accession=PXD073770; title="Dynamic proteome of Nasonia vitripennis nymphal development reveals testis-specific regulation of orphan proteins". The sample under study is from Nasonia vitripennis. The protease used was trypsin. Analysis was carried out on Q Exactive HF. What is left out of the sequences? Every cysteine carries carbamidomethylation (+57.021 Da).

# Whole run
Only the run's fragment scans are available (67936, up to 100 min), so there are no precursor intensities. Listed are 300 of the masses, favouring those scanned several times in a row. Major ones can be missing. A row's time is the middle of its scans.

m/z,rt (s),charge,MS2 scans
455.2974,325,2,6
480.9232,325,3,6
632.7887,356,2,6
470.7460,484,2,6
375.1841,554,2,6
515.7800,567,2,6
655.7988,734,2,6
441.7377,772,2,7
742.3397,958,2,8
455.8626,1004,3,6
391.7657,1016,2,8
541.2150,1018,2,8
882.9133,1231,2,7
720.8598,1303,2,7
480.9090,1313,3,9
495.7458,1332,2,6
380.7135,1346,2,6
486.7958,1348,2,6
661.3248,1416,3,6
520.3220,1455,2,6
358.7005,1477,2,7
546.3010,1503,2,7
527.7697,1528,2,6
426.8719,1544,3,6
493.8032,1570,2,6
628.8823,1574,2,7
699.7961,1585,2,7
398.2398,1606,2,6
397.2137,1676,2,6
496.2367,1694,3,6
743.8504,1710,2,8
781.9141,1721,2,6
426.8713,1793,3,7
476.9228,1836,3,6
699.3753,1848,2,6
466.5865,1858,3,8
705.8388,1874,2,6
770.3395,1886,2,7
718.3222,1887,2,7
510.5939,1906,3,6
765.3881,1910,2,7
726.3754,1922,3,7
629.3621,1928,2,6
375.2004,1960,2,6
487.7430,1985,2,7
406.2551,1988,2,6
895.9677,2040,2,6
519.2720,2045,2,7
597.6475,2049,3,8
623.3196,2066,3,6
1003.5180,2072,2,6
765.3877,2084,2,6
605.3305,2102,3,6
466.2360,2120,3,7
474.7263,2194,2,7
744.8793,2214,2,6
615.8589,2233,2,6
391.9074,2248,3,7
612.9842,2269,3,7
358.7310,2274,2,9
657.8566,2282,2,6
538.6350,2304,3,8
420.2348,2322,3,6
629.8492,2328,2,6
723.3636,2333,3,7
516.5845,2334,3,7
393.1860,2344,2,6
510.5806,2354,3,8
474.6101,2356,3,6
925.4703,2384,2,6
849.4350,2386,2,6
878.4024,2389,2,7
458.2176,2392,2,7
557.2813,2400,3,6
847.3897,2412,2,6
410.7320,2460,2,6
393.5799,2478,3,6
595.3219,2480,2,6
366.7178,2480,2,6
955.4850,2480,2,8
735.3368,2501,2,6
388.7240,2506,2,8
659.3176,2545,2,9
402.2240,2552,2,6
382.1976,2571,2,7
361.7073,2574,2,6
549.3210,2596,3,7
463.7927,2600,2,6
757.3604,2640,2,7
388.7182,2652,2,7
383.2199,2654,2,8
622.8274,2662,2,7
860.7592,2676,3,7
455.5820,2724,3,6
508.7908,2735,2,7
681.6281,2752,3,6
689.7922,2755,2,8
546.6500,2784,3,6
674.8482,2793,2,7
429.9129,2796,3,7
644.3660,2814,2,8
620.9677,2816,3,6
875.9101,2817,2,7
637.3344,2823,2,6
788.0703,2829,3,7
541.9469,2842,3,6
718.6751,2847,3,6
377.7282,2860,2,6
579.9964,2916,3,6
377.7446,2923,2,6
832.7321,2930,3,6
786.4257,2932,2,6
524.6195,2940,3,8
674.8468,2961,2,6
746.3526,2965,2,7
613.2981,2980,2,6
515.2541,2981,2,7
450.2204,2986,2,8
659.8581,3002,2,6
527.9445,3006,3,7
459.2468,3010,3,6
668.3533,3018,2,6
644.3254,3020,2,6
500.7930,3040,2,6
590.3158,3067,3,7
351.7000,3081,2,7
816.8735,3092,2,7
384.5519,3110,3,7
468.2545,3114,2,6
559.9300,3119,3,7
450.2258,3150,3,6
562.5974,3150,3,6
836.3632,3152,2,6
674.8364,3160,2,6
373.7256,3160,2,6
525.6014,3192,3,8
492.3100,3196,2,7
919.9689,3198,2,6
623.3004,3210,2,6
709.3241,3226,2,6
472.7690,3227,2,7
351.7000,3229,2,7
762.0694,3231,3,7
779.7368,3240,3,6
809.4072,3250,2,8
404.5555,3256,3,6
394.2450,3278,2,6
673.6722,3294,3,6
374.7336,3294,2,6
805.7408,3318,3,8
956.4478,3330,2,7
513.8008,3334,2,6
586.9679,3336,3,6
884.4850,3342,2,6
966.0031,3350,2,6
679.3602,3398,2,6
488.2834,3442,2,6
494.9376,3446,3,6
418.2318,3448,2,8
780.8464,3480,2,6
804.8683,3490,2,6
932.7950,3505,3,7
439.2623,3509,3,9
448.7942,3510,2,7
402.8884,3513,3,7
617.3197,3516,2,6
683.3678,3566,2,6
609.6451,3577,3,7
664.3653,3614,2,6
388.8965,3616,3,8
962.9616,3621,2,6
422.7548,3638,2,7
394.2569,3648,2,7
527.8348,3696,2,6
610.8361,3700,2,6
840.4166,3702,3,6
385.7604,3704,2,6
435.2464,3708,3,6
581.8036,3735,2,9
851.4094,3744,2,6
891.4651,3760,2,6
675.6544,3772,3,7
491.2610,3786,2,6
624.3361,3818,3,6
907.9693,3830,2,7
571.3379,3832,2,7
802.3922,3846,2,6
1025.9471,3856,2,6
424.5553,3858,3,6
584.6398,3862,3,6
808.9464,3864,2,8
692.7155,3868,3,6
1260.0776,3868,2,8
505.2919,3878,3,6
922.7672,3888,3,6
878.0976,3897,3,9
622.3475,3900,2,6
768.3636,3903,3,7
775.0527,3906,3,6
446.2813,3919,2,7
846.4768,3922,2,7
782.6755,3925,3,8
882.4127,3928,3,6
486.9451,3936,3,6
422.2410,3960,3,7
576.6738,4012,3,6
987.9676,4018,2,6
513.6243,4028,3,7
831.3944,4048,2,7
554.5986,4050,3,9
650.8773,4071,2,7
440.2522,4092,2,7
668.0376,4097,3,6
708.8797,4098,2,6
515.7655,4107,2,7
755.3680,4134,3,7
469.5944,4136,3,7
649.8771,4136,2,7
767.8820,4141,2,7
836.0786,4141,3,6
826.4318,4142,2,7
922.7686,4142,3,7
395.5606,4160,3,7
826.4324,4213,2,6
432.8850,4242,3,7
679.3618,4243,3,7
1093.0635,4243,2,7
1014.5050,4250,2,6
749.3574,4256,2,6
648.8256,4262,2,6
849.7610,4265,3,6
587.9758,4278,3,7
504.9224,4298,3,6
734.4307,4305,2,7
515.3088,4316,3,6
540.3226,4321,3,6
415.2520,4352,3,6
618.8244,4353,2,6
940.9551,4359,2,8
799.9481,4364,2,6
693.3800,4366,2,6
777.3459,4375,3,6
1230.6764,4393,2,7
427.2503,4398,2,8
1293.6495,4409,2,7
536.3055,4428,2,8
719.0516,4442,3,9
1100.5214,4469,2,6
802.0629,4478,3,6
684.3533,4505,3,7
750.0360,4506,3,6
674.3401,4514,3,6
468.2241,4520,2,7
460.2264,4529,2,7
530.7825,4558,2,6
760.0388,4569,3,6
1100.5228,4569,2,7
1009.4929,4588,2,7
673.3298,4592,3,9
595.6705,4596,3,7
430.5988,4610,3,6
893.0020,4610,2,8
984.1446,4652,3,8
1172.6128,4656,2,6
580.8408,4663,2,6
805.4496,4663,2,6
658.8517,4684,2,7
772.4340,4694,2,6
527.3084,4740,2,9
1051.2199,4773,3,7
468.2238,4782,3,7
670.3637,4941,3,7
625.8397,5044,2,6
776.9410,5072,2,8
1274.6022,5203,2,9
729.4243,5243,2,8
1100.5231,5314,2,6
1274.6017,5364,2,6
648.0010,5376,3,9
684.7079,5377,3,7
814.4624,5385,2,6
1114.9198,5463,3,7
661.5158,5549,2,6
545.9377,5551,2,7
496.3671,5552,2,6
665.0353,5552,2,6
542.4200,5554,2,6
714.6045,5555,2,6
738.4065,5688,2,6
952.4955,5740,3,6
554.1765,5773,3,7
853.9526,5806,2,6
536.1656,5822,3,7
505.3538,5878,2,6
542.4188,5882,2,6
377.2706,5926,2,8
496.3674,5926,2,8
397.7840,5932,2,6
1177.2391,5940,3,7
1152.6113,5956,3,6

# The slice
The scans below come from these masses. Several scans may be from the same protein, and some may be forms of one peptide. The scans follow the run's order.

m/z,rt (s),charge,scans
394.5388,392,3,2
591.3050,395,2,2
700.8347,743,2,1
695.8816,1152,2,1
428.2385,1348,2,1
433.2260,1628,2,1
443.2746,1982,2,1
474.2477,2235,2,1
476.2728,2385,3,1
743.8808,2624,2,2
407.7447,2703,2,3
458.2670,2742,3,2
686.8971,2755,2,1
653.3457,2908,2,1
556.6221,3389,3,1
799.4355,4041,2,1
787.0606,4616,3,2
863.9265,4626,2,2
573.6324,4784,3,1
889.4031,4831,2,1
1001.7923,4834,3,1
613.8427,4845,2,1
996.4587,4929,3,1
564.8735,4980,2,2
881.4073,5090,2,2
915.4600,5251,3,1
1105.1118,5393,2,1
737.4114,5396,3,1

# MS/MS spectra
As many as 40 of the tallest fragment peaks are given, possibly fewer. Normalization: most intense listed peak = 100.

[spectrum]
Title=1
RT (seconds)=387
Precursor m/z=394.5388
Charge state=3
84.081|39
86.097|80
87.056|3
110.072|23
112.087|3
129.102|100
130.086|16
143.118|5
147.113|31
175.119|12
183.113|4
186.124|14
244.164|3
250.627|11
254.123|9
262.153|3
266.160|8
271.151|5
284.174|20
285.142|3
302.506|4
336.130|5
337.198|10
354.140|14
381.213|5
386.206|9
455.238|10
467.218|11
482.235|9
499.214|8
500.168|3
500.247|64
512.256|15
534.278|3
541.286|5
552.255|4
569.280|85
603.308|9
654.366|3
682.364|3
Assignment: NRPSGGISEHK, probability 0.99
From: Malic enzyme (A0A7M7LK23)
Labelled peaks: Imm-K-17 (84.081), Imm-L/I (86.097), a1 (87.056), Imm-H (110.072), Imm-R-17 (112.087), y1-18 (129.102), y1-17 (130.086), y1 (147.113), y4^2 (250.627), b2-17 (254.123), y2-18 (266.160), b2 (271.151), y2 (284.174), b6^2 (285.142), SEH-18 internal (336.130), SEH internal (354.140), b4 (455.238), y4-18 (482.235), y4 (500.247), b5 (512.256), y10^2 (534.278), a6 (541.286), b6-17 (552.255), b6 (569.280), a7 (654.366), b7 (682.364)

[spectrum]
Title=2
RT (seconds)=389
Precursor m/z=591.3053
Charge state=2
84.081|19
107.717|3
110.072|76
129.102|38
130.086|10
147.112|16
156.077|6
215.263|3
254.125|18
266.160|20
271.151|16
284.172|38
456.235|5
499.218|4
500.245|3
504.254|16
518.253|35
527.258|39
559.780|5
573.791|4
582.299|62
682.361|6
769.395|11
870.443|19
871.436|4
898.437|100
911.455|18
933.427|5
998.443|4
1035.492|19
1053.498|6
The same neutral mass as scan 1, at another charge and at about the same time. Recurring here: scan 1's b2, b7, y1, y2 and y4.
Assignment: NRPSGGISEHK, probability 0.99
From: Malic enzyme (A0A7M7LK23)
Labelled peaks: Imm-K-17 (84.081), Imm-H (110.072), y1-18 (129.102), y1-17 (130.086), y1 (147.112), b2-17 (254.125), y2-18 (266.160), b2 (271.151), y2 (284.172), y9^2 (456.235), y4 (500.245), b10^2 (518.253), p-18^2 (582.299), b7 (682.361), b8 (769.395), a9 (870.443), b9 (898.437), y9 (911.455), b10 (1035.492)

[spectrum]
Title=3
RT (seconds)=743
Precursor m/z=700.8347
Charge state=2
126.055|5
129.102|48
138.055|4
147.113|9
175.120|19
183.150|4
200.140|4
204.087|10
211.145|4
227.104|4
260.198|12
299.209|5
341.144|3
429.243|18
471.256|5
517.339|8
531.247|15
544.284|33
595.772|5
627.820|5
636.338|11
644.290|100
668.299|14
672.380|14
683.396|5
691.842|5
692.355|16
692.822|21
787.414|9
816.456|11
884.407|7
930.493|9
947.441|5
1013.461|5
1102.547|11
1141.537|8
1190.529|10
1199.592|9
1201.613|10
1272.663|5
Assignment: IPENCDKPGSAGR, probability 0.99
From: Luciferin 4-monooxygenase (100121299, A0A7M7TDI1)
Labelled peaks: y1 (175.120), a2 (183.150), b2 (211.145), PE internal (227.104), y10^2 (531.247), y6 (544.284), y11^2 (595.772), y12^2 (644.290), y7 (672.380), p-18^2 (691.842), y8 (787.414), y9 (947.441), y11 (1190.529)

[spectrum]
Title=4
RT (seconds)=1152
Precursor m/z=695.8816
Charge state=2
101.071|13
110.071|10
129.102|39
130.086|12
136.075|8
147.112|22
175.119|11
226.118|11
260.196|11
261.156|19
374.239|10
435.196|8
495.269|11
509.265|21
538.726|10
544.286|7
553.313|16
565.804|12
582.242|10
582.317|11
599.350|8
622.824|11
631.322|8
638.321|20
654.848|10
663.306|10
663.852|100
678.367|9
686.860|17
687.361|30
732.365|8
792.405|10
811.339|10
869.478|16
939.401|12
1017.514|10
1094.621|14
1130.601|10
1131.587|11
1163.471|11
Assignment: GLDHVRNPQLNK, probability 0.99
From: Malic enzyme (A0A7M7LK23)
Labelled peaks: Imm-Q (101.071), Imm-H (110.071), y1-18 (129.102), y1-17 (130.086), y1 (147.112), y2 (261.156), y3 (374.239), b9^2 (509.265), y9^2 (553.313), b10^2 (565.804), y5-17 (582.317), y5 (599.350), b11^2 (622.824), b6 (678.367), p-17^2 (687.361), b7 (792.405), b9 (1017.514), b10 (1130.601)

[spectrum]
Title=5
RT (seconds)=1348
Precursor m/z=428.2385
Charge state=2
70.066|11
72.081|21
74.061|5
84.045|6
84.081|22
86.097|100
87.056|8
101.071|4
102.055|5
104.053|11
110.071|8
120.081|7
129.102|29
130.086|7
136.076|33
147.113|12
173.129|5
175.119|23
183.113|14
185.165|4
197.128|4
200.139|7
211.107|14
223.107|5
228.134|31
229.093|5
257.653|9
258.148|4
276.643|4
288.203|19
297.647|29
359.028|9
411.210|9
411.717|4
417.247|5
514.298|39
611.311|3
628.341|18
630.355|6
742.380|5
Assignment: LNNPEIR, probability 0.99
From: Luciferin 4-monooxygenase (100121299, A0A7M7TDI1)
Labelled peaks: Imm-P (70.066), Imm-E-18 (84.045), Imm-L/I (86.097), Imm-N (87.056), Imm-E (102.055), y1 (175.119), a2 (200.139), b2-17 (211.107), b2 (228.134), NN internal (229.093), y4^2 (257.653), y2 (288.203), y3 (417.247), y4 (514.298), y5-17 (611.311), y5 (628.341), y6 (742.380)

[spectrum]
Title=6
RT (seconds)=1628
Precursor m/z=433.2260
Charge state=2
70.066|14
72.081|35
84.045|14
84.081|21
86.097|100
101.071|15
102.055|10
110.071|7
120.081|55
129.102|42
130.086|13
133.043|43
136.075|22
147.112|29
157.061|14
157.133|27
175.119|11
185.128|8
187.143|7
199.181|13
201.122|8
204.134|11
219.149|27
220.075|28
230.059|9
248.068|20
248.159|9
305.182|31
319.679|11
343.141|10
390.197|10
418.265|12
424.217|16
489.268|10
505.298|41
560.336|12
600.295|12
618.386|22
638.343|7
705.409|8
Assignment: CSISIGTK, probability 0.99
From: Malic enzyme (A0A7M7LK23)
Labelled peaks: Imm-K-17 (84.081), Imm-L/I (86.097), y1-18 (129.102), y1-17 (130.086), a1 (133.043), y1 (147.112), y4-17^2 (201.122), a2 (220.075), b2-18 (230.059), b2 (248.068), y2 (248.159), y3 (305.182), b3-18 (343.141), y4 (418.265), p-18^2 (424.217), y5 (505.298), y6 (618.386), y7 (705.409)

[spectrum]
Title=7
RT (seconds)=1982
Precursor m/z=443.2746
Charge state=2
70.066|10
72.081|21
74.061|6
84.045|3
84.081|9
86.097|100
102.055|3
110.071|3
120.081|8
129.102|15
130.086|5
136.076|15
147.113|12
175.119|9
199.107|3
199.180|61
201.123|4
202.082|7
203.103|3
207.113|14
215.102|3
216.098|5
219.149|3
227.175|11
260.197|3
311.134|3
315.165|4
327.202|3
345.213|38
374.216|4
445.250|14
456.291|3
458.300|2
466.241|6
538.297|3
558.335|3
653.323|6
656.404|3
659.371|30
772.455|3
Assignment: LISNIPTK, probability 0.99
From: Luciferin 4-monooxygenase (100121299, A0A7M7TDI1)
Labelled peaks: Imm-P (70.066), Imm-T (74.061), Imm-K-17 (84.081), Imm-L/I (86.097), y1-18 (129.102), y1-17 (130.086), y1 (147.113), PT internal (199.107), a2 (199.180), IS internal (201.123), SN internal (202.082), b2 (227.175), ISN internal (315.165), y3-18 (327.202), y3 (345.213), y4 (458.300), y6 (659.371), y7 (772.455)

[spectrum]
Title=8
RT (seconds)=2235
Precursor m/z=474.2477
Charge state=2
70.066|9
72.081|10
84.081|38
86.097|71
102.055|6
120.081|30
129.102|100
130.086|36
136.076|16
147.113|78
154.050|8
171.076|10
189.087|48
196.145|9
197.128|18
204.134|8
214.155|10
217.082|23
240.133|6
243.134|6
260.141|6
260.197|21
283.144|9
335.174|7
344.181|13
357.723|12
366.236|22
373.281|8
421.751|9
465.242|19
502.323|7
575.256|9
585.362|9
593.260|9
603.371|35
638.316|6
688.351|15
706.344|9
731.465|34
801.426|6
Assignment: QILEEMGK, probability 0.99
From: Malic enzyme (A0A7M7LK23)
Labelled peaks: Imm-K-17 (84.081), Imm-L/I (86.097), Imm-E (102.055), y1-18 (129.102), y1-17 (130.086), y1 (147.113), y2 (204.134), a2 (214.155), y3 (335.174), p-18^2 (465.242), y5 (593.260), y6 (706.344)

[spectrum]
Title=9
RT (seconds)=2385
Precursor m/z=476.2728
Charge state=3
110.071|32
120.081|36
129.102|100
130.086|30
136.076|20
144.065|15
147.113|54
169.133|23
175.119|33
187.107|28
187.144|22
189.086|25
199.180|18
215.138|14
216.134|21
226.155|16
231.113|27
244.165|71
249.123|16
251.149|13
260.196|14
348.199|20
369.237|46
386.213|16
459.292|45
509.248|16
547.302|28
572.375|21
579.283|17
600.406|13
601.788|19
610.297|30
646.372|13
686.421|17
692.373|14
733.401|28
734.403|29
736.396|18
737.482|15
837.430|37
Assignment: EFLHTINISKPK, probability 0.90
From: Luciferin 4-monooxygenase (100121299, A0A7M7TDI1)
Labelled peaks: Imm-H (110.071), Imm-F (120.081), y1-18 (129.102), y1-17 (130.086), y1 (147.113), y2-18 (226.155), y2 (244.165), a2 (249.123), y4 (459.292), b4-18 (509.248), y5 (572.375), b5-18 (610.297), y6 (686.421), b7-18 (837.430)

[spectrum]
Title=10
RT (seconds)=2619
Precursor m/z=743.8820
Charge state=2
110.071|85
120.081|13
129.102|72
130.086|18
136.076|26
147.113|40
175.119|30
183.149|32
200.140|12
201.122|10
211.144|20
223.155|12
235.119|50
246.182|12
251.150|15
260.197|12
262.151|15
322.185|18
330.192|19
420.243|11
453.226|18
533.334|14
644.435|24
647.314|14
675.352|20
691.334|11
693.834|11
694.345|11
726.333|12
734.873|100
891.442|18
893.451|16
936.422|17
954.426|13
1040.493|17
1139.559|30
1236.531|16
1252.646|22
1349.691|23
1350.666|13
Assignment: HPIVDNYDLSSVK, probability 0.99
From: Luciferin 4-monooxygenase (100121299, A0A7M7TDI1)
Labelled peaks: Imm-H (110.071), y1-18 (129.102), y1-17 (130.086), Imm-Y (136.076), y1 (147.113), PI-28 internal (183.149), LS internal (201.122), PI internal (211.144), b2 (235.119), y2 (246.182), b3-18 (330.192), y4 (420.243), y5 (533.334), y12^2 (675.352), p-18^2 (734.873), b8-18 (936.422), b8 (954.426), y9 (1040.493), y10 (1139.559), y11 (1252.646), y12 (1349.691)

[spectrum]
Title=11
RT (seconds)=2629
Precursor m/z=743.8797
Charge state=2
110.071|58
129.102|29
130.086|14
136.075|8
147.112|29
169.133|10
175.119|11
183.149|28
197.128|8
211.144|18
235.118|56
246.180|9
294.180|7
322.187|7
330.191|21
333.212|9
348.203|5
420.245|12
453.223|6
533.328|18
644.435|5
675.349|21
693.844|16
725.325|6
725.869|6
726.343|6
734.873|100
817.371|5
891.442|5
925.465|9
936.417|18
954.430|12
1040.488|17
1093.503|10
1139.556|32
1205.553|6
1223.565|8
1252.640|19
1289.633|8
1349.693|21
Same precursor as scan 10 and at about the same time. Shared peaks include that scan's y2, y4, y5, y9, y10, y11, y12 and y12^2.
Assignment: HPIVDNYDLSSVK, probability 0.99
From: Luciferin 4-monooxygenase (100121299, A0A7M7TDI1)
Labelled peaks: Imm-H (110.071), y1-18 (129.102), y1-17 (130.086), Imm-Y (136.075), y1 (147.112), PI-28 internal (183.149), PI internal (211.144), b2 (235.118), y2 (246.180), b3-18 (330.191), y3 (333.212), b3 (348.203), y4 (420.245), y5 (533.328), y12^2 (675.349), p-18^2 (734.873), y8 (925.465), b8-18 (936.417), b8 (954.430), y9 (1040.488), y10 (1139.556), b11-18 (1223.565), y11 (1252.640), y12 (1349.693)

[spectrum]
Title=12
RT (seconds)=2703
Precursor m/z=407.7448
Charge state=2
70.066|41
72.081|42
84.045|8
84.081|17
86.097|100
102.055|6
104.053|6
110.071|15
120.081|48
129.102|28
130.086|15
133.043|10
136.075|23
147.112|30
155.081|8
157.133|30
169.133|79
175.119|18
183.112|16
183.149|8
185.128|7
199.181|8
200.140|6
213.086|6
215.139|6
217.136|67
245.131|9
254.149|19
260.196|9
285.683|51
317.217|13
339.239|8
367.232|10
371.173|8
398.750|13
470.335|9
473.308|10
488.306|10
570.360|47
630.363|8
Assignment: LMPGVLGK, probability 0.95
From: Luciferin 4-monooxygenase (100121299, A0A7M7TDI1)
Labelled peaks: Imm-P (70.066), Imm-V (72.081), Imm-K-17 (84.081), Imm-L/I (86.097), Imm-M (104.053), y1-18 (129.102), y1-17 (130.086), y1 (147.112), PG internal (155.081), a2 (217.136), b2 (245.131), PGV internal (254.149), y6^2 (285.683), y3 (317.217), PGVL internal (367.232), y5 (473.308), y6 (570.360)

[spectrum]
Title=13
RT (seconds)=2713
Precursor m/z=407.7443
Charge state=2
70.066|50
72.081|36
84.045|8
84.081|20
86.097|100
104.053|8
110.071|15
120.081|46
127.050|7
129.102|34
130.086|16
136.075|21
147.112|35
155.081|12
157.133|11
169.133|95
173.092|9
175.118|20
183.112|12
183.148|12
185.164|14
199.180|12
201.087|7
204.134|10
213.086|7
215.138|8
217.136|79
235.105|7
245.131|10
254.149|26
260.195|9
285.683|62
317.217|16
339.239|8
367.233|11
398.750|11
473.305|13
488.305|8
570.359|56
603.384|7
The same precursor as scan 12 and at about the same time. Shared peaks include scan 12's b2, y1, y3, y5, y6 and y6^2.
Assignment: LMPGVLGK, probability 0.90
From: Luciferin 4-monooxygenase (100121299, A0A7M7TDI1)
Labelled peaks: Imm-P (70.066), Imm-V (72.081), Imm-K-17 (84.081), Imm-L/I (86.097), Imm-M (104.053), y1-18 (129.102), y1-17 (130.086), y1 (147.112), PG internal (155.081), y2 (204.134), a2 (217.136), b2 (245.131), PGV internal (254.149), y6^2 (285.683), y3 (317.217), PGVL internal (367.233), y5 (473.305), y6 (570.359)

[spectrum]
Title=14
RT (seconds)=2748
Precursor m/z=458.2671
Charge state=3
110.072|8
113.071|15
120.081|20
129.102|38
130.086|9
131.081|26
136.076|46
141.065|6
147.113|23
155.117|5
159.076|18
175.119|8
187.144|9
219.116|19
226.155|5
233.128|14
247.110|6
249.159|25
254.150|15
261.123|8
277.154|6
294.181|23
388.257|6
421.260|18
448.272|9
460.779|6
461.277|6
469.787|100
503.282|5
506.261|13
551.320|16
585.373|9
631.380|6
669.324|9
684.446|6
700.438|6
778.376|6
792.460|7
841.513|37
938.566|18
Assignment: GTLYPPLKDIQK, probability 0.99
From: Malic enzyme (A0A7M7LK23)
Labelled peaks: y1-18 (129.102), y1-17 (130.086), a2 (131.081), Imm-Y (136.076), b2-18 (141.065), y1 (147.113), b2 (159.076), YP-28 internal (233.128), LY-28 internal (249.159), b3-18 (254.150), YP internal (261.123), LY internal (277.154), y3 (388.257), y7^2 (421.260), y8-18^2 (460.779), y8-17^2 (461.277), y8^2 (469.787), y4 (503.282), y9^2 (551.320), y5 (631.380), y7 (841.513), y8 (938.566)

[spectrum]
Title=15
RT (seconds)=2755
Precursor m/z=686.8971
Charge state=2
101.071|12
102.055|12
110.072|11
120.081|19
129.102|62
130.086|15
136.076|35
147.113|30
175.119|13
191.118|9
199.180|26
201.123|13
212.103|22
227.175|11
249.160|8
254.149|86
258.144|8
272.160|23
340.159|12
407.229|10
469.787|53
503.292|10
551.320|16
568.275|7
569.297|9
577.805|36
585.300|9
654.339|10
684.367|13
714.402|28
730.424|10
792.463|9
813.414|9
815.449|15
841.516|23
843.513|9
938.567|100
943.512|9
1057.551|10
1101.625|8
The same neutral mass as scan 14, at another charge and at about the same time. Shared peaks include that scan's y1, y7, y8, y8^2 and y9^2.
Assignment: GTLYPPLKDIQK, probability 0.90
From: Malic enzyme (A0A7M7LK23)
Labelled peaks: Imm-Q (101.071), y1-18 (129.102), y1-17 (130.086), Imm-Y (136.076), y1 (147.113), b3-18 (254.149), y2-17 (258.144), b3 (272.160), y8^2 (469.787), y9^2 (551.320), y7 (841.516), y8 (938.567), y9 (1101.625)
Probable second peptide in the scan: KNDINVEVDADLNLNNKK/3 at m/z 686.03, with y4 (503.292), b5 (585.300), b6 (684.367), y6 (730.424), b7 (813.414)

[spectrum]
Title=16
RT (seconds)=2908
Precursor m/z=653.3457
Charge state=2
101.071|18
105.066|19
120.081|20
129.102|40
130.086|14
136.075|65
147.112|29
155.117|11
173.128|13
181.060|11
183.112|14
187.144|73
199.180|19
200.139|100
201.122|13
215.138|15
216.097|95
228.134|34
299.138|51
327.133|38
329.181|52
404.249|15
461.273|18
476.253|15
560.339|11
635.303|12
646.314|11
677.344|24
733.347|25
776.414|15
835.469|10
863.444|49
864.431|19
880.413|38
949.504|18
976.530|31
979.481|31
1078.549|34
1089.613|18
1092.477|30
Assignment: NIENFQVTNVK, probability 0.99
From: Luciferin 4-monooxygenase (100121299, A0A7M7TDI1)
Labelled peaks: Imm-Q (101.071), Imm-F (120.081), y1-18 (129.102), y1-17 (130.086), y1 (147.112), a2 (200.139), b2 (228.134), a3 (329.181), y4 (461.273), FQVT internal (476.253), y5 (560.339), y7 (835.469), y8 (949.504), y9 (1078.549)
Probable second peptide in the scan: SQLLSVSADGTVK/2 at m/z 652.86, with b2 (216.097), y4 (404.249), y7 (677.344), y8 (776.414), y9 (863.444), y10 (976.530), y11 (1089.613)

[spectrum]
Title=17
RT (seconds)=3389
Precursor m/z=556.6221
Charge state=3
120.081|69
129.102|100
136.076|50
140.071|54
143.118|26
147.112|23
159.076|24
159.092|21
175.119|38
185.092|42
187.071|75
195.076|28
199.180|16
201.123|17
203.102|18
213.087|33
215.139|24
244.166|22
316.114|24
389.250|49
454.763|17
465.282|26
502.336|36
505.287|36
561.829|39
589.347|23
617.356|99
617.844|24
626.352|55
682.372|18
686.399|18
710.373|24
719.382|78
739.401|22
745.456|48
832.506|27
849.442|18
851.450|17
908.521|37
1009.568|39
Assignment: ETGEELTYKDILTR, probability 0.99
From: Luciferin 4-monooxygenase (100121299, A0A7M7TDI1)
Labelled peaks: Imm-Y (136.076), TG internal (159.076), y1 (175.119), GE internal (187.071), a2 (203.102), b2-18 (213.087), LT internal (215.139), GEE internal (316.114), y3 (389.250), y7^2 (454.763), y4 (502.336), y8^2 (505.287), y9^2 (561.829), y5 (617.356), y10^2 (626.352), y12-18^2 (710.373), y12^2 (719.382), y6 (745.456), y7 (908.521), y8 (1009.568)

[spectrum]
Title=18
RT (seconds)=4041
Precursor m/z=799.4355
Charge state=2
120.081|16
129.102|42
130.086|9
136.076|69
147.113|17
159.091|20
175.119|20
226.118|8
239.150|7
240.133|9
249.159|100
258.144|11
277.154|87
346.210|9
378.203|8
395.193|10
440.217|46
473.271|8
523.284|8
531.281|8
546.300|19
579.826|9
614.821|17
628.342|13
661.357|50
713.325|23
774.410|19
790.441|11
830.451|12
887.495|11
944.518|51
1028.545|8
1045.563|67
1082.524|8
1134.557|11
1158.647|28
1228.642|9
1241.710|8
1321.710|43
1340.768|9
Assignment: YIYLTGLLDRNEK, probability 0.99
From: Malic enzyme (A0A7M7LK23)
Labelled peaks: y1-18 (129.102), y1-17 (130.086), Imm-Y (136.076), y1 (147.113), a2 (249.159), y2-18 (258.144), b2 (277.154), YLT internal (378.203), b3 (440.217), y9^2 (523.284), y4 (546.300), y10^2 (579.826), y11^2 (661.357), y6 (774.410), y7 (887.495), y8 (944.518), y9-17 (1028.545), y9 (1045.563), y10 (1158.647), y11 (1321.710)

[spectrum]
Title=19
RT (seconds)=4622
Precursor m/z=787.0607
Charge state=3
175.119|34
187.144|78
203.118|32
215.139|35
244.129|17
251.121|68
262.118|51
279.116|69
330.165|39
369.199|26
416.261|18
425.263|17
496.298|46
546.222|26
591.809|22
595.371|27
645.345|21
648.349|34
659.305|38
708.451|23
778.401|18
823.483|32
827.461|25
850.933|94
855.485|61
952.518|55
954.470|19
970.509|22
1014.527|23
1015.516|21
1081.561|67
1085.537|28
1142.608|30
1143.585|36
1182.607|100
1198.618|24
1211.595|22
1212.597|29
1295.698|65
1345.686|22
Assignment: TLDVGTNNQAFLDDPLYIGHR, probability 0.99
From: Malic enzyme (A0A7M7LK23)
Labelled peaks: y1 (175.119), a2 (187.144), b2 (215.139), b3 (330.165), y3 (369.199), y5 (645.345), y7 (855.485), y8 (970.509), y18^2 (1015.516), y9 (1085.537), y10 (1198.618), y11 (1345.686)

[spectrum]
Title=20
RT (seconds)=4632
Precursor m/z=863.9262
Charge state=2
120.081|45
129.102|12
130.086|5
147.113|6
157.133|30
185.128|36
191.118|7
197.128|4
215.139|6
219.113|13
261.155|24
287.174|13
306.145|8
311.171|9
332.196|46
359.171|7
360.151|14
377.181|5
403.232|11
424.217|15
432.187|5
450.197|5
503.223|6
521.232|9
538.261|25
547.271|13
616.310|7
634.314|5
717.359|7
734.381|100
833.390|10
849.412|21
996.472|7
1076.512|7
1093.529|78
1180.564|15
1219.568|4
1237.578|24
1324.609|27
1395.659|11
Assignment: AIFASGSPFDPVNYGGK, probability 0.99
From: Malic enzyme (A0A7M7LK23)
Labelled peaks: Imm-F (120.081), y1-18 (129.102), y1-17 (130.086), y1 (147.113), a2 (157.133), b2 (185.128), FA-28 internal (191.118), PV internal (197.128), FA internal (219.113), y3 (261.155), FAS internal (306.145), PVN internal (311.171), b3 (332.196), PFD internal (360.151), VNY internal (377.181), b4 (403.232), y4 (424.217), y5-17 (521.232), y5 (538.261), y10^2 (547.271), b7-18 (616.310), b7 (634.314), y7-17 (717.359), y7 (734.381), y8 (849.412), y9 (996.472), y10-17 (1076.512), y10 (1093.529), y11 (1180.564), y12-18 (1219.568), y12 (1237.578), y13 (1324.609), y14 (1395.659)

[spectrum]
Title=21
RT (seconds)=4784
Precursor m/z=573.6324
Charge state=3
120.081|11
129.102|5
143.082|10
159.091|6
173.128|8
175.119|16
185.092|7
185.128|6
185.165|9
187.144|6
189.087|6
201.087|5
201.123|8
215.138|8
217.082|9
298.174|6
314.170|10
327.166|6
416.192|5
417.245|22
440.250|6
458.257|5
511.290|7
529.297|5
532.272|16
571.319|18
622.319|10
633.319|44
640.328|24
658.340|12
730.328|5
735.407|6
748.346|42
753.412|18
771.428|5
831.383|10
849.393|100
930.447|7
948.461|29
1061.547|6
Assignment: AATTLAEIVTDTDLER, probability 0.99
From: Malic enzyme (A0A7M7LK23)
Labelled peaks: b2 (143.082), VT-28 internal (173.128), y1 (175.119), LA internal (185.128), TL-28 internal (187.144), TD-28 internal (189.087), AE internal (201.087), VT internal (201.123), TL internal (215.138), TD internal (217.082), LAE internal (314.170), b4-18 (327.166), y7-18^2 (416.192), y3 (417.245), b5-18 (440.250), b5 (458.257), b6-18 (511.290), b6 (529.297), y4 (532.272), y5 (633.319), b7-18 (640.328), b7 (658.340), y6 (748.346), b8-18 (753.412), b8 (771.428), y7-18 (831.383), y7 (849.393), y8-18 (930.447), y8 (948.461), y9 (1061.547)

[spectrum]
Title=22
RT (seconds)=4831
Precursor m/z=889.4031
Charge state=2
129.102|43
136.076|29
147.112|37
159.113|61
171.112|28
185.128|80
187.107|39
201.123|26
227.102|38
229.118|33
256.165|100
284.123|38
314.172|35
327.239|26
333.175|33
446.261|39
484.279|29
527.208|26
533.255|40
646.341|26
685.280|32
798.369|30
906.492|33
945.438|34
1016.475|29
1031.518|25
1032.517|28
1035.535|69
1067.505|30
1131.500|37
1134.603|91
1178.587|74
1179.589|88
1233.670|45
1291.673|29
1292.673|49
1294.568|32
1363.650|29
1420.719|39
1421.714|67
Assignment: VTGPEYDAFIDEFM[Oxidation]K, probability 0.99
From: Malic enzyme (A0A7M7LK23)
Labelled peaks: y1-18 (129.102), Imm-Y (136.076), y1 (147.112), b2 (201.123), y5 (685.280), y6 (798.369), y7 (945.438), y8 (1016.475), y9-64 (1067.505), y9 (1131.500), y10 (1294.568)

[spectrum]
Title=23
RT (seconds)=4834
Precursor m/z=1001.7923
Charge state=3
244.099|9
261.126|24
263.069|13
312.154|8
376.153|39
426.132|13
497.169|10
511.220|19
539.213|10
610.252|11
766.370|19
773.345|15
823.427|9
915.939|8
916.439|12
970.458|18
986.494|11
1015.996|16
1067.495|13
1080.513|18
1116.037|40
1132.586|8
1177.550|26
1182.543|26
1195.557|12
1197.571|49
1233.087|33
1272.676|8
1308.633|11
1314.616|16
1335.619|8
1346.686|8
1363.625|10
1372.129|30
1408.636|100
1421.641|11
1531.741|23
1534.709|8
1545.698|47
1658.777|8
Assignment: LM[Oxidation]DYAYAESLATIHPEPDNYEEFIR, probability 0.99
From: Malic enzyme (A0A7M7LK23)
Labelled peaks: b2 (261.126), M[Oxidation]D internal (263.069), b3-64 (312.154), b3 (376.153), M[Oxidation]DY internal (426.132), M[Oxidation]DYA internal (497.169), a4 (511.220), b4 (539.213), b5 (610.252), y12^2 (773.345), y15^2 (915.939), y15^2 isotope (916.439), y7 (970.458), y17^2 (1015.996), y18^2 (1080.513), y19^2 (1116.037), y9 (1182.543), y20^2 (1197.571), y21^2 (1233.087), y22^2 (1314.616), y23-17^2 (1363.625), y23^2 (1372.129), y11 (1408.636), b14-64 (1531.741), y12 (1545.698), y13 (1658.777)

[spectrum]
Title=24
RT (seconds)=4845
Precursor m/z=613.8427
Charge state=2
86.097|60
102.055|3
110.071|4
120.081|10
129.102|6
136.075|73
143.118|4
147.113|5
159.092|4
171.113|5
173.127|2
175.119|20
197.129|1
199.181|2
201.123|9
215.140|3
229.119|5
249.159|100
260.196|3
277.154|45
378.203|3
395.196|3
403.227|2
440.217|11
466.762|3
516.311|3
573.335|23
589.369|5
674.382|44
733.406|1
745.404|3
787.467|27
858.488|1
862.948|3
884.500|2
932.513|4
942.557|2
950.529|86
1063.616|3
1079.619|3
Against scan 18, this peptide measures about 371.19 Da lighter. Shared peaks include that scan's b2 and b3. Moved by the same mass: scan 18's y4 to 175.119 (y1 here), y6 to 403.227 (y3 here), y7 to 516.311 (y4 here), y8 to 573.335 (y5 here), y9 to 674.382 (y6 here).
Assignment: YIYLTGLLDR, probability 0.99
From: Malic enzyme (A0A7M7LK23)
Labelled peaks: Imm-L/I (86.097), Imm-Y (136.075), GL-28 internal (143.118), GL internal (171.113), y1 (175.119), LT-18 internal (197.129), LD-28 internal (201.123), LT internal (215.140), LD internal (229.119), a2 (249.159), b2 (277.154), YLT internal (378.203), y3 (403.227), b3 (440.217), y8-18^2 (466.762), y4 (516.311), y5 (573.335), y6 (674.382), y7 (787.467), y8-18 (932.513), y8 (950.529), y9 (1063.616)

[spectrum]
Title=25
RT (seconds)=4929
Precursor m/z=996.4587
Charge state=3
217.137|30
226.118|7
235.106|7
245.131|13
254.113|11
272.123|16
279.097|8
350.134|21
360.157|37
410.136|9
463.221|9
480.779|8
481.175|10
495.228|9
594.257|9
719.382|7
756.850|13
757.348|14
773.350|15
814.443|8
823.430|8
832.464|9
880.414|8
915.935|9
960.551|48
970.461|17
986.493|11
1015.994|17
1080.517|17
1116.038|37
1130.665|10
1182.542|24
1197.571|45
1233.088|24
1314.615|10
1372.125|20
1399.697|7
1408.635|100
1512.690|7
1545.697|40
Against scan 23, this peptide measures about 16.00 Da lighter. The peaks in common include that scan's y15^2, y17^2, y18^2, y19^2, y20^2, y21^2, y22^2 and y23^2. Shifted by that mass: that scan's b2 to 245.131, b3 to 360.157, b5 to 594.257.
Assignment: LMDYAYAESLATIHPEPDNYEEFIR, probability 0.90
From: Malic enzyme (A0A7M7LK23)
Labelled peaks: a2 (217.137), YA internal (235.106), b2 (245.131), DY internal (279.097), DYA internal (350.134), b3 (360.157), MDY internal (410.136), MDYA internal (481.175), b5 (594.257), y12^2 (773.350), y14^2 (880.414), y15^2 (915.935), y7 (970.461), y17^2 (1015.994), y18^2 (1080.517), y19^2 (1116.038), y9 (1182.542), y20^2 (1197.571), y21^2 (1233.088), y22^2 (1314.615), y23^2 (1372.125), y11 (1408.635), y12 (1545.697)

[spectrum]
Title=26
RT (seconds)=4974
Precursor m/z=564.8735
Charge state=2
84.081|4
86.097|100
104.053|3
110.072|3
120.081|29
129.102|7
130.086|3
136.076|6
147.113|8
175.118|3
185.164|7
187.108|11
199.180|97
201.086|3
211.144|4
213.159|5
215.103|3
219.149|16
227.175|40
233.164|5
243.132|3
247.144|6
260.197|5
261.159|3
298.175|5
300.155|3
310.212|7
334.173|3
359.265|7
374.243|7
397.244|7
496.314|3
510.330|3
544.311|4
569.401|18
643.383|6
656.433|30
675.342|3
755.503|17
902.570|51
Assignment: LIFVSPLVLK, probability 0.99
From: Luciferin 4-monooxygenase (100121299, A0A7M7TDI1)
Labelled peaks: Imm-K-17 (84.081), Imm-L/I (86.097), Imm-F (120.081), y1-18 (129.102), y1-17 (130.086), y1 (147.113), LV-28 internal (185.164), VS internal (187.108), a2 (199.180), PL internal (211.144), LV internal (213.159), FV-28 internal (219.149), b2 (227.175), IF-28 internal (233.164), FV internal (247.144), y2 (260.197), IF internal (261.159), SPL internal (298.175), PLV internal (310.212), FVS internal (334.173), y3 (359.265), b3 (374.243), VSPL internal (397.244), y5 (569.401), y6 (656.433), y7 (755.503), y8 (902.570)

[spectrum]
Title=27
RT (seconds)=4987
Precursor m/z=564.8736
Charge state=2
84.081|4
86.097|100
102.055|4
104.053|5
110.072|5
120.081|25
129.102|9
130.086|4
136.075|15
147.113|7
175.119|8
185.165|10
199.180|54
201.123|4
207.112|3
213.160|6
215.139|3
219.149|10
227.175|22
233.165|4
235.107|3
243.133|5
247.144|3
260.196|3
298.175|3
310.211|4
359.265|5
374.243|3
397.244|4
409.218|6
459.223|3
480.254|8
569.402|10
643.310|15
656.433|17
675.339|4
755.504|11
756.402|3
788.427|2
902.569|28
Same precursor as scan 26 and at about the same time. Recurring here: that scan's b3, y1, y2, y3, y5, y6, y7 and y8.
Assignment: LIFVSPLVLK, probability 0.99
From: Luciferin 4-monooxygenase (100121299, A0A7M7TDI1)
Labelled peaks: Imm-K-17 (84.081), Imm-L/I (86.097), Imm-F (120.081), y1-18 (129.102), y1-17 (130.086), y1 (147.113), LV-28 internal (185.165), a2 (199.180), LV internal (213.160), FV-28 internal (219.149), b2 (227.175), FV internal (247.144), y2 (260.196), SPL internal (298.175), PLV internal (310.211), y3 (359.265), b3 (374.243), VSPL internal (397.244), y5 (569.402), y6 (656.433), y7 (755.504), y8 (902.569)

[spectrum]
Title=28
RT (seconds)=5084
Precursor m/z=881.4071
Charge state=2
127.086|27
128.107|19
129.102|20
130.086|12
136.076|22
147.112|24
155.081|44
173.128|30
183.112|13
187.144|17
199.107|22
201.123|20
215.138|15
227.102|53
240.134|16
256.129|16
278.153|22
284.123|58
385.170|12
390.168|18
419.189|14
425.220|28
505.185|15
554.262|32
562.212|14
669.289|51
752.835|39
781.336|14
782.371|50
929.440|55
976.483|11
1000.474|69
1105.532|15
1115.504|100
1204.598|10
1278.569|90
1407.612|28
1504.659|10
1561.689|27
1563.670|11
Against scan 22, the neutral mass is about 15.99 Da lighter. The peaks in common include that scan's b2 and y1. Moved by the same mass: scan 22's y5 to 669.289, y6 to 782.371, y7 to 929.440, y8 to 1000.474, y9 to 1115.504.
Assignment: VTGPEYDAFIDEFMK, probability 0.99
From: Malic enzyme (A0A7M7LK23)
Labelled peaks: GP-28 internal (127.086), y1-18 (129.102), y1-17 (130.086), Imm-Y (136.076), y1 (147.112), GP internal (155.081), a2 (173.128), b2-18 (183.112), PE-28 internal (199.107), b2 (201.123), PE internal (227.102), b3-18 (240.134), TGP internal (256.129), y2 (278.153), GPE internal (284.123), TGPE internal (385.170), y3 (425.220), y4 (554.262), y5 (669.289), y12^2 (752.835), y6 (782.371), y7 (929.440), y8 (1000.474), y9 (1115.504), y10 (1278.569), y11 (1407.612), y12 (1504.659), y13 (1561.689)

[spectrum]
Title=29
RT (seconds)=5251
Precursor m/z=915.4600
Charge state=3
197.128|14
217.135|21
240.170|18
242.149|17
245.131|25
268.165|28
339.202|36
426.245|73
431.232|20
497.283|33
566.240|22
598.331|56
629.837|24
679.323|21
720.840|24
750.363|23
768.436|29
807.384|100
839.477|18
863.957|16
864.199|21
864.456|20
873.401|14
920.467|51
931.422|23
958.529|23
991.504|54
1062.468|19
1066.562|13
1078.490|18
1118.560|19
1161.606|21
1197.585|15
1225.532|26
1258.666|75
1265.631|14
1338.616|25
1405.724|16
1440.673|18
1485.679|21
Assignment: MLYPGQGNNSYIFPGIALGAICAGMK with an M+1 precursor, probability 0.90
From: Malic enzyme (A0A7M7LK23)
Labelled peaks: a2 (217.135), GIA internal (242.149), b2 (245.131), PGI internal (268.165), PGIA internal (339.202), y5 (566.240), y13^2 (629.837), y6 (679.323), y7 (750.363), y8 (807.384), y9 (920.467), y10 (991.504), b10 (1062.468), y12 (1161.606), b11 (1225.532), y13 (1258.666), b12 (1338.616), y14 (1405.724), b13 (1485.679)

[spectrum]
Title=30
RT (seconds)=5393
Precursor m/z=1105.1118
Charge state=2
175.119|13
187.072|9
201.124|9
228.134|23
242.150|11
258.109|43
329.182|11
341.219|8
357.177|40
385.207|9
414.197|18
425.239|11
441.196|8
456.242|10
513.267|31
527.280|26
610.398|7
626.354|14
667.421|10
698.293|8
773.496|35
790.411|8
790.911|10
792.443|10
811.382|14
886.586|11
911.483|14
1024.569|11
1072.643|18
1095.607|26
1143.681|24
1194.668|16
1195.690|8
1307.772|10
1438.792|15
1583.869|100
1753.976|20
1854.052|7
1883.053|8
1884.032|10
Assignment: DAAVVGLPDEVAGELPIAFVVK, probability 0.90
From: Luciferin 4-monooxygenase (100121299, A0A7M7TDI1)
Labelled peaks: b2 (187.072), VAG internal (228.134), AAV internal (242.150), b3 (258.109), a4 (329.182), AAVV internal (341.219), b4 (357.177), PDEV internal (441.196), b5 (456.242), b6 (513.267), b7 (626.354), y7 (773.496), y15^2 (792.443), y8 (886.586), y10 (1072.643), y11 (1143.681), y15 (1583.869), y17 (1753.976)

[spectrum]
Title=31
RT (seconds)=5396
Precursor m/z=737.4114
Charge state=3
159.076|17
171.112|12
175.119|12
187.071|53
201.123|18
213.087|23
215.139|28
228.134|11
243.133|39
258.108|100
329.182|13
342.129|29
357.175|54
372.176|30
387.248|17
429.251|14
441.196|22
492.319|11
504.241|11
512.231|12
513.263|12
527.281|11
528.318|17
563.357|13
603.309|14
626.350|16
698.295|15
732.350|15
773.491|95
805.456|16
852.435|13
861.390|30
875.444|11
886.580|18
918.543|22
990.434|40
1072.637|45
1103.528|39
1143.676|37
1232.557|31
Assignment: DAAVVGLPDEVAGELPIAFVVK with an M+1 precursor, probability 0.99
From: Luciferin 4-monooxygenase (100121299, A0A7M7TDI1)
Labelled peaks: a2 (159.076), AV internal (171.112), b2 (187.071), PD internal (213.087), EL-28 internal (215.139), VAG internal (228.134), EL internal (243.133), b3 (258.108), a4 (329.182), PDE internal (342.129), b4 (357.175), y7^2 (387.248), PIAF internal (429.251), PDEV internal (441.196), y4 (492.319), PDEVA internal (512.231), b6 (513.263), PIAFV internal (528.318), y5 (563.357), b7 (626.350), y7 (773.491), y8 (886.580), y10 (1072.637), y11 (1143.676)

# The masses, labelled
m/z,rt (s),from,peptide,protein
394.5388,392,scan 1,NRPSGGISEHK,Malic enzyme (A0A7M7LK23)
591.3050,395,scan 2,NRPSGGISEHK,Malic enzyme (A0A7M7LK23)
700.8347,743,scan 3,IPENCDKPGSAGR,Luciferin 4-monooxygenase (A0A7M7TDI1)
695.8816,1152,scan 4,GLDHVRNPQLNK,Malic enzyme (A0A7M7LK23)
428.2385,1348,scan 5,LNNPEIR,Luciferin 4-monooxygenase (A0A7M7TDI1)
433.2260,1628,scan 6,CSISIGTK,Malic enzyme (A0A7M7LK23)
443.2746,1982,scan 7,LISNIPTK,Luciferin 4-monooxygenase (A0A7M7TDI1)
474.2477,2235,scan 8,QILEEMGK,Malic enzyme (A0A7M7LK23)
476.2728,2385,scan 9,EFLHTINISKPK,Luciferin 4-monooxygenase (A0A7M7TDI1)
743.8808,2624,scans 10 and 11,HPIVDNYDLSSVK,Luciferin 4-monooxygenase (A0A7M7TDI1)
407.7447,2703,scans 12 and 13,LMPGVLGK,Luciferin 4-monooxygenase (A0A7M7TDI1)
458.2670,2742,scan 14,GTLYPPLKDIQK,Malic enzyme (A0A7M7LK23)
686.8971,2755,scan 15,GTLYPPLKDIQK,Malic enzyme (A0A7M7LK23)
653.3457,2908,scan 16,NIENFQVTNVK,Luciferin 4-monooxygenase (A0A7M7TDI1)
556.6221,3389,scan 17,ETGEELTYKDILTR,Luciferin 4-monooxygenase (A0A7M7TDI1)
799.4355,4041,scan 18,YIYLTGLLDRNEK,Malic enzyme (A0A7M7LK23)
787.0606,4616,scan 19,TLDVGTNNQAFLDDPLYIGHR,Malic enzyme (A0A7M7LK23)
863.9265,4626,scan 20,AIFASGSPFDPVNYGGK,Malic enzyme (A0A7M7LK23)
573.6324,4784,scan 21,AATTLAEIVTDTDLER,Malic enzyme (A0A7M7LK23)
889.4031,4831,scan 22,VTGPEYDAFIDEFM[Oxidation]K,Malic enzyme (A0A7M7LK23)
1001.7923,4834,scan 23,LM[Oxidation]DYAYAESLATIHPEPDNYEEFIR,Malic enzyme (A0A7M7LK23)
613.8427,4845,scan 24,YIYLTGLLDR,Malic enzyme (A0A7M7LK23)
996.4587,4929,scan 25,LMDYAYAESLATIHPEPDNYEEFIR,Malic enzyme (A0A7M7LK23)
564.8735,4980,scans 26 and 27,LIFVSPLVLK,Luciferin 4-monooxygenase (A0A7M7TDI1)
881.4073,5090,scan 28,VTGPEYDAFIDEFMK,Malic enzyme (A0A7M7LK23)
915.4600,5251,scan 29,MLYPGQGNNSYIFPGIALGAICAGMK with an M+1 precursor,Malic enzyme (A0A7M7LK23)
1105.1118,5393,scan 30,DAAVVGLPDEVAGELPIAFVVK,Luciferin 4-monooxygenase (A0A7M7TDI1)
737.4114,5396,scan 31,DAAVVGLPDEVAGELPIAFVVK with an M+1 precursor,Luciferin 4-monooxygenase (A0A7M7TDI1)

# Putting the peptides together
- Scans 1, 2, 4, 6, 8, 14, 15, 18, 19, 20, 21, 22, 23, 24, 25, 28 and 29: 13 peptides of Malic enzyme (A0A7M7LK23). These scans cover residues 105-116, 162-174, 282-302, 306-320, 433-443, 481-488, 520-562 and 572-632 of its 653 residues.
- Scans 3, 5, 7, 9, 10, 11, 12, 13, 16, 17, 26, 27, 30 and 31: 10 peptides of Luciferin 4-monooxygenase (100121299, A0A7M7TDI1). These scans cover residues 44-57, 111-132, 164-182, 292-304, 325-331, 346-366 and 465-486 of its 542 residues.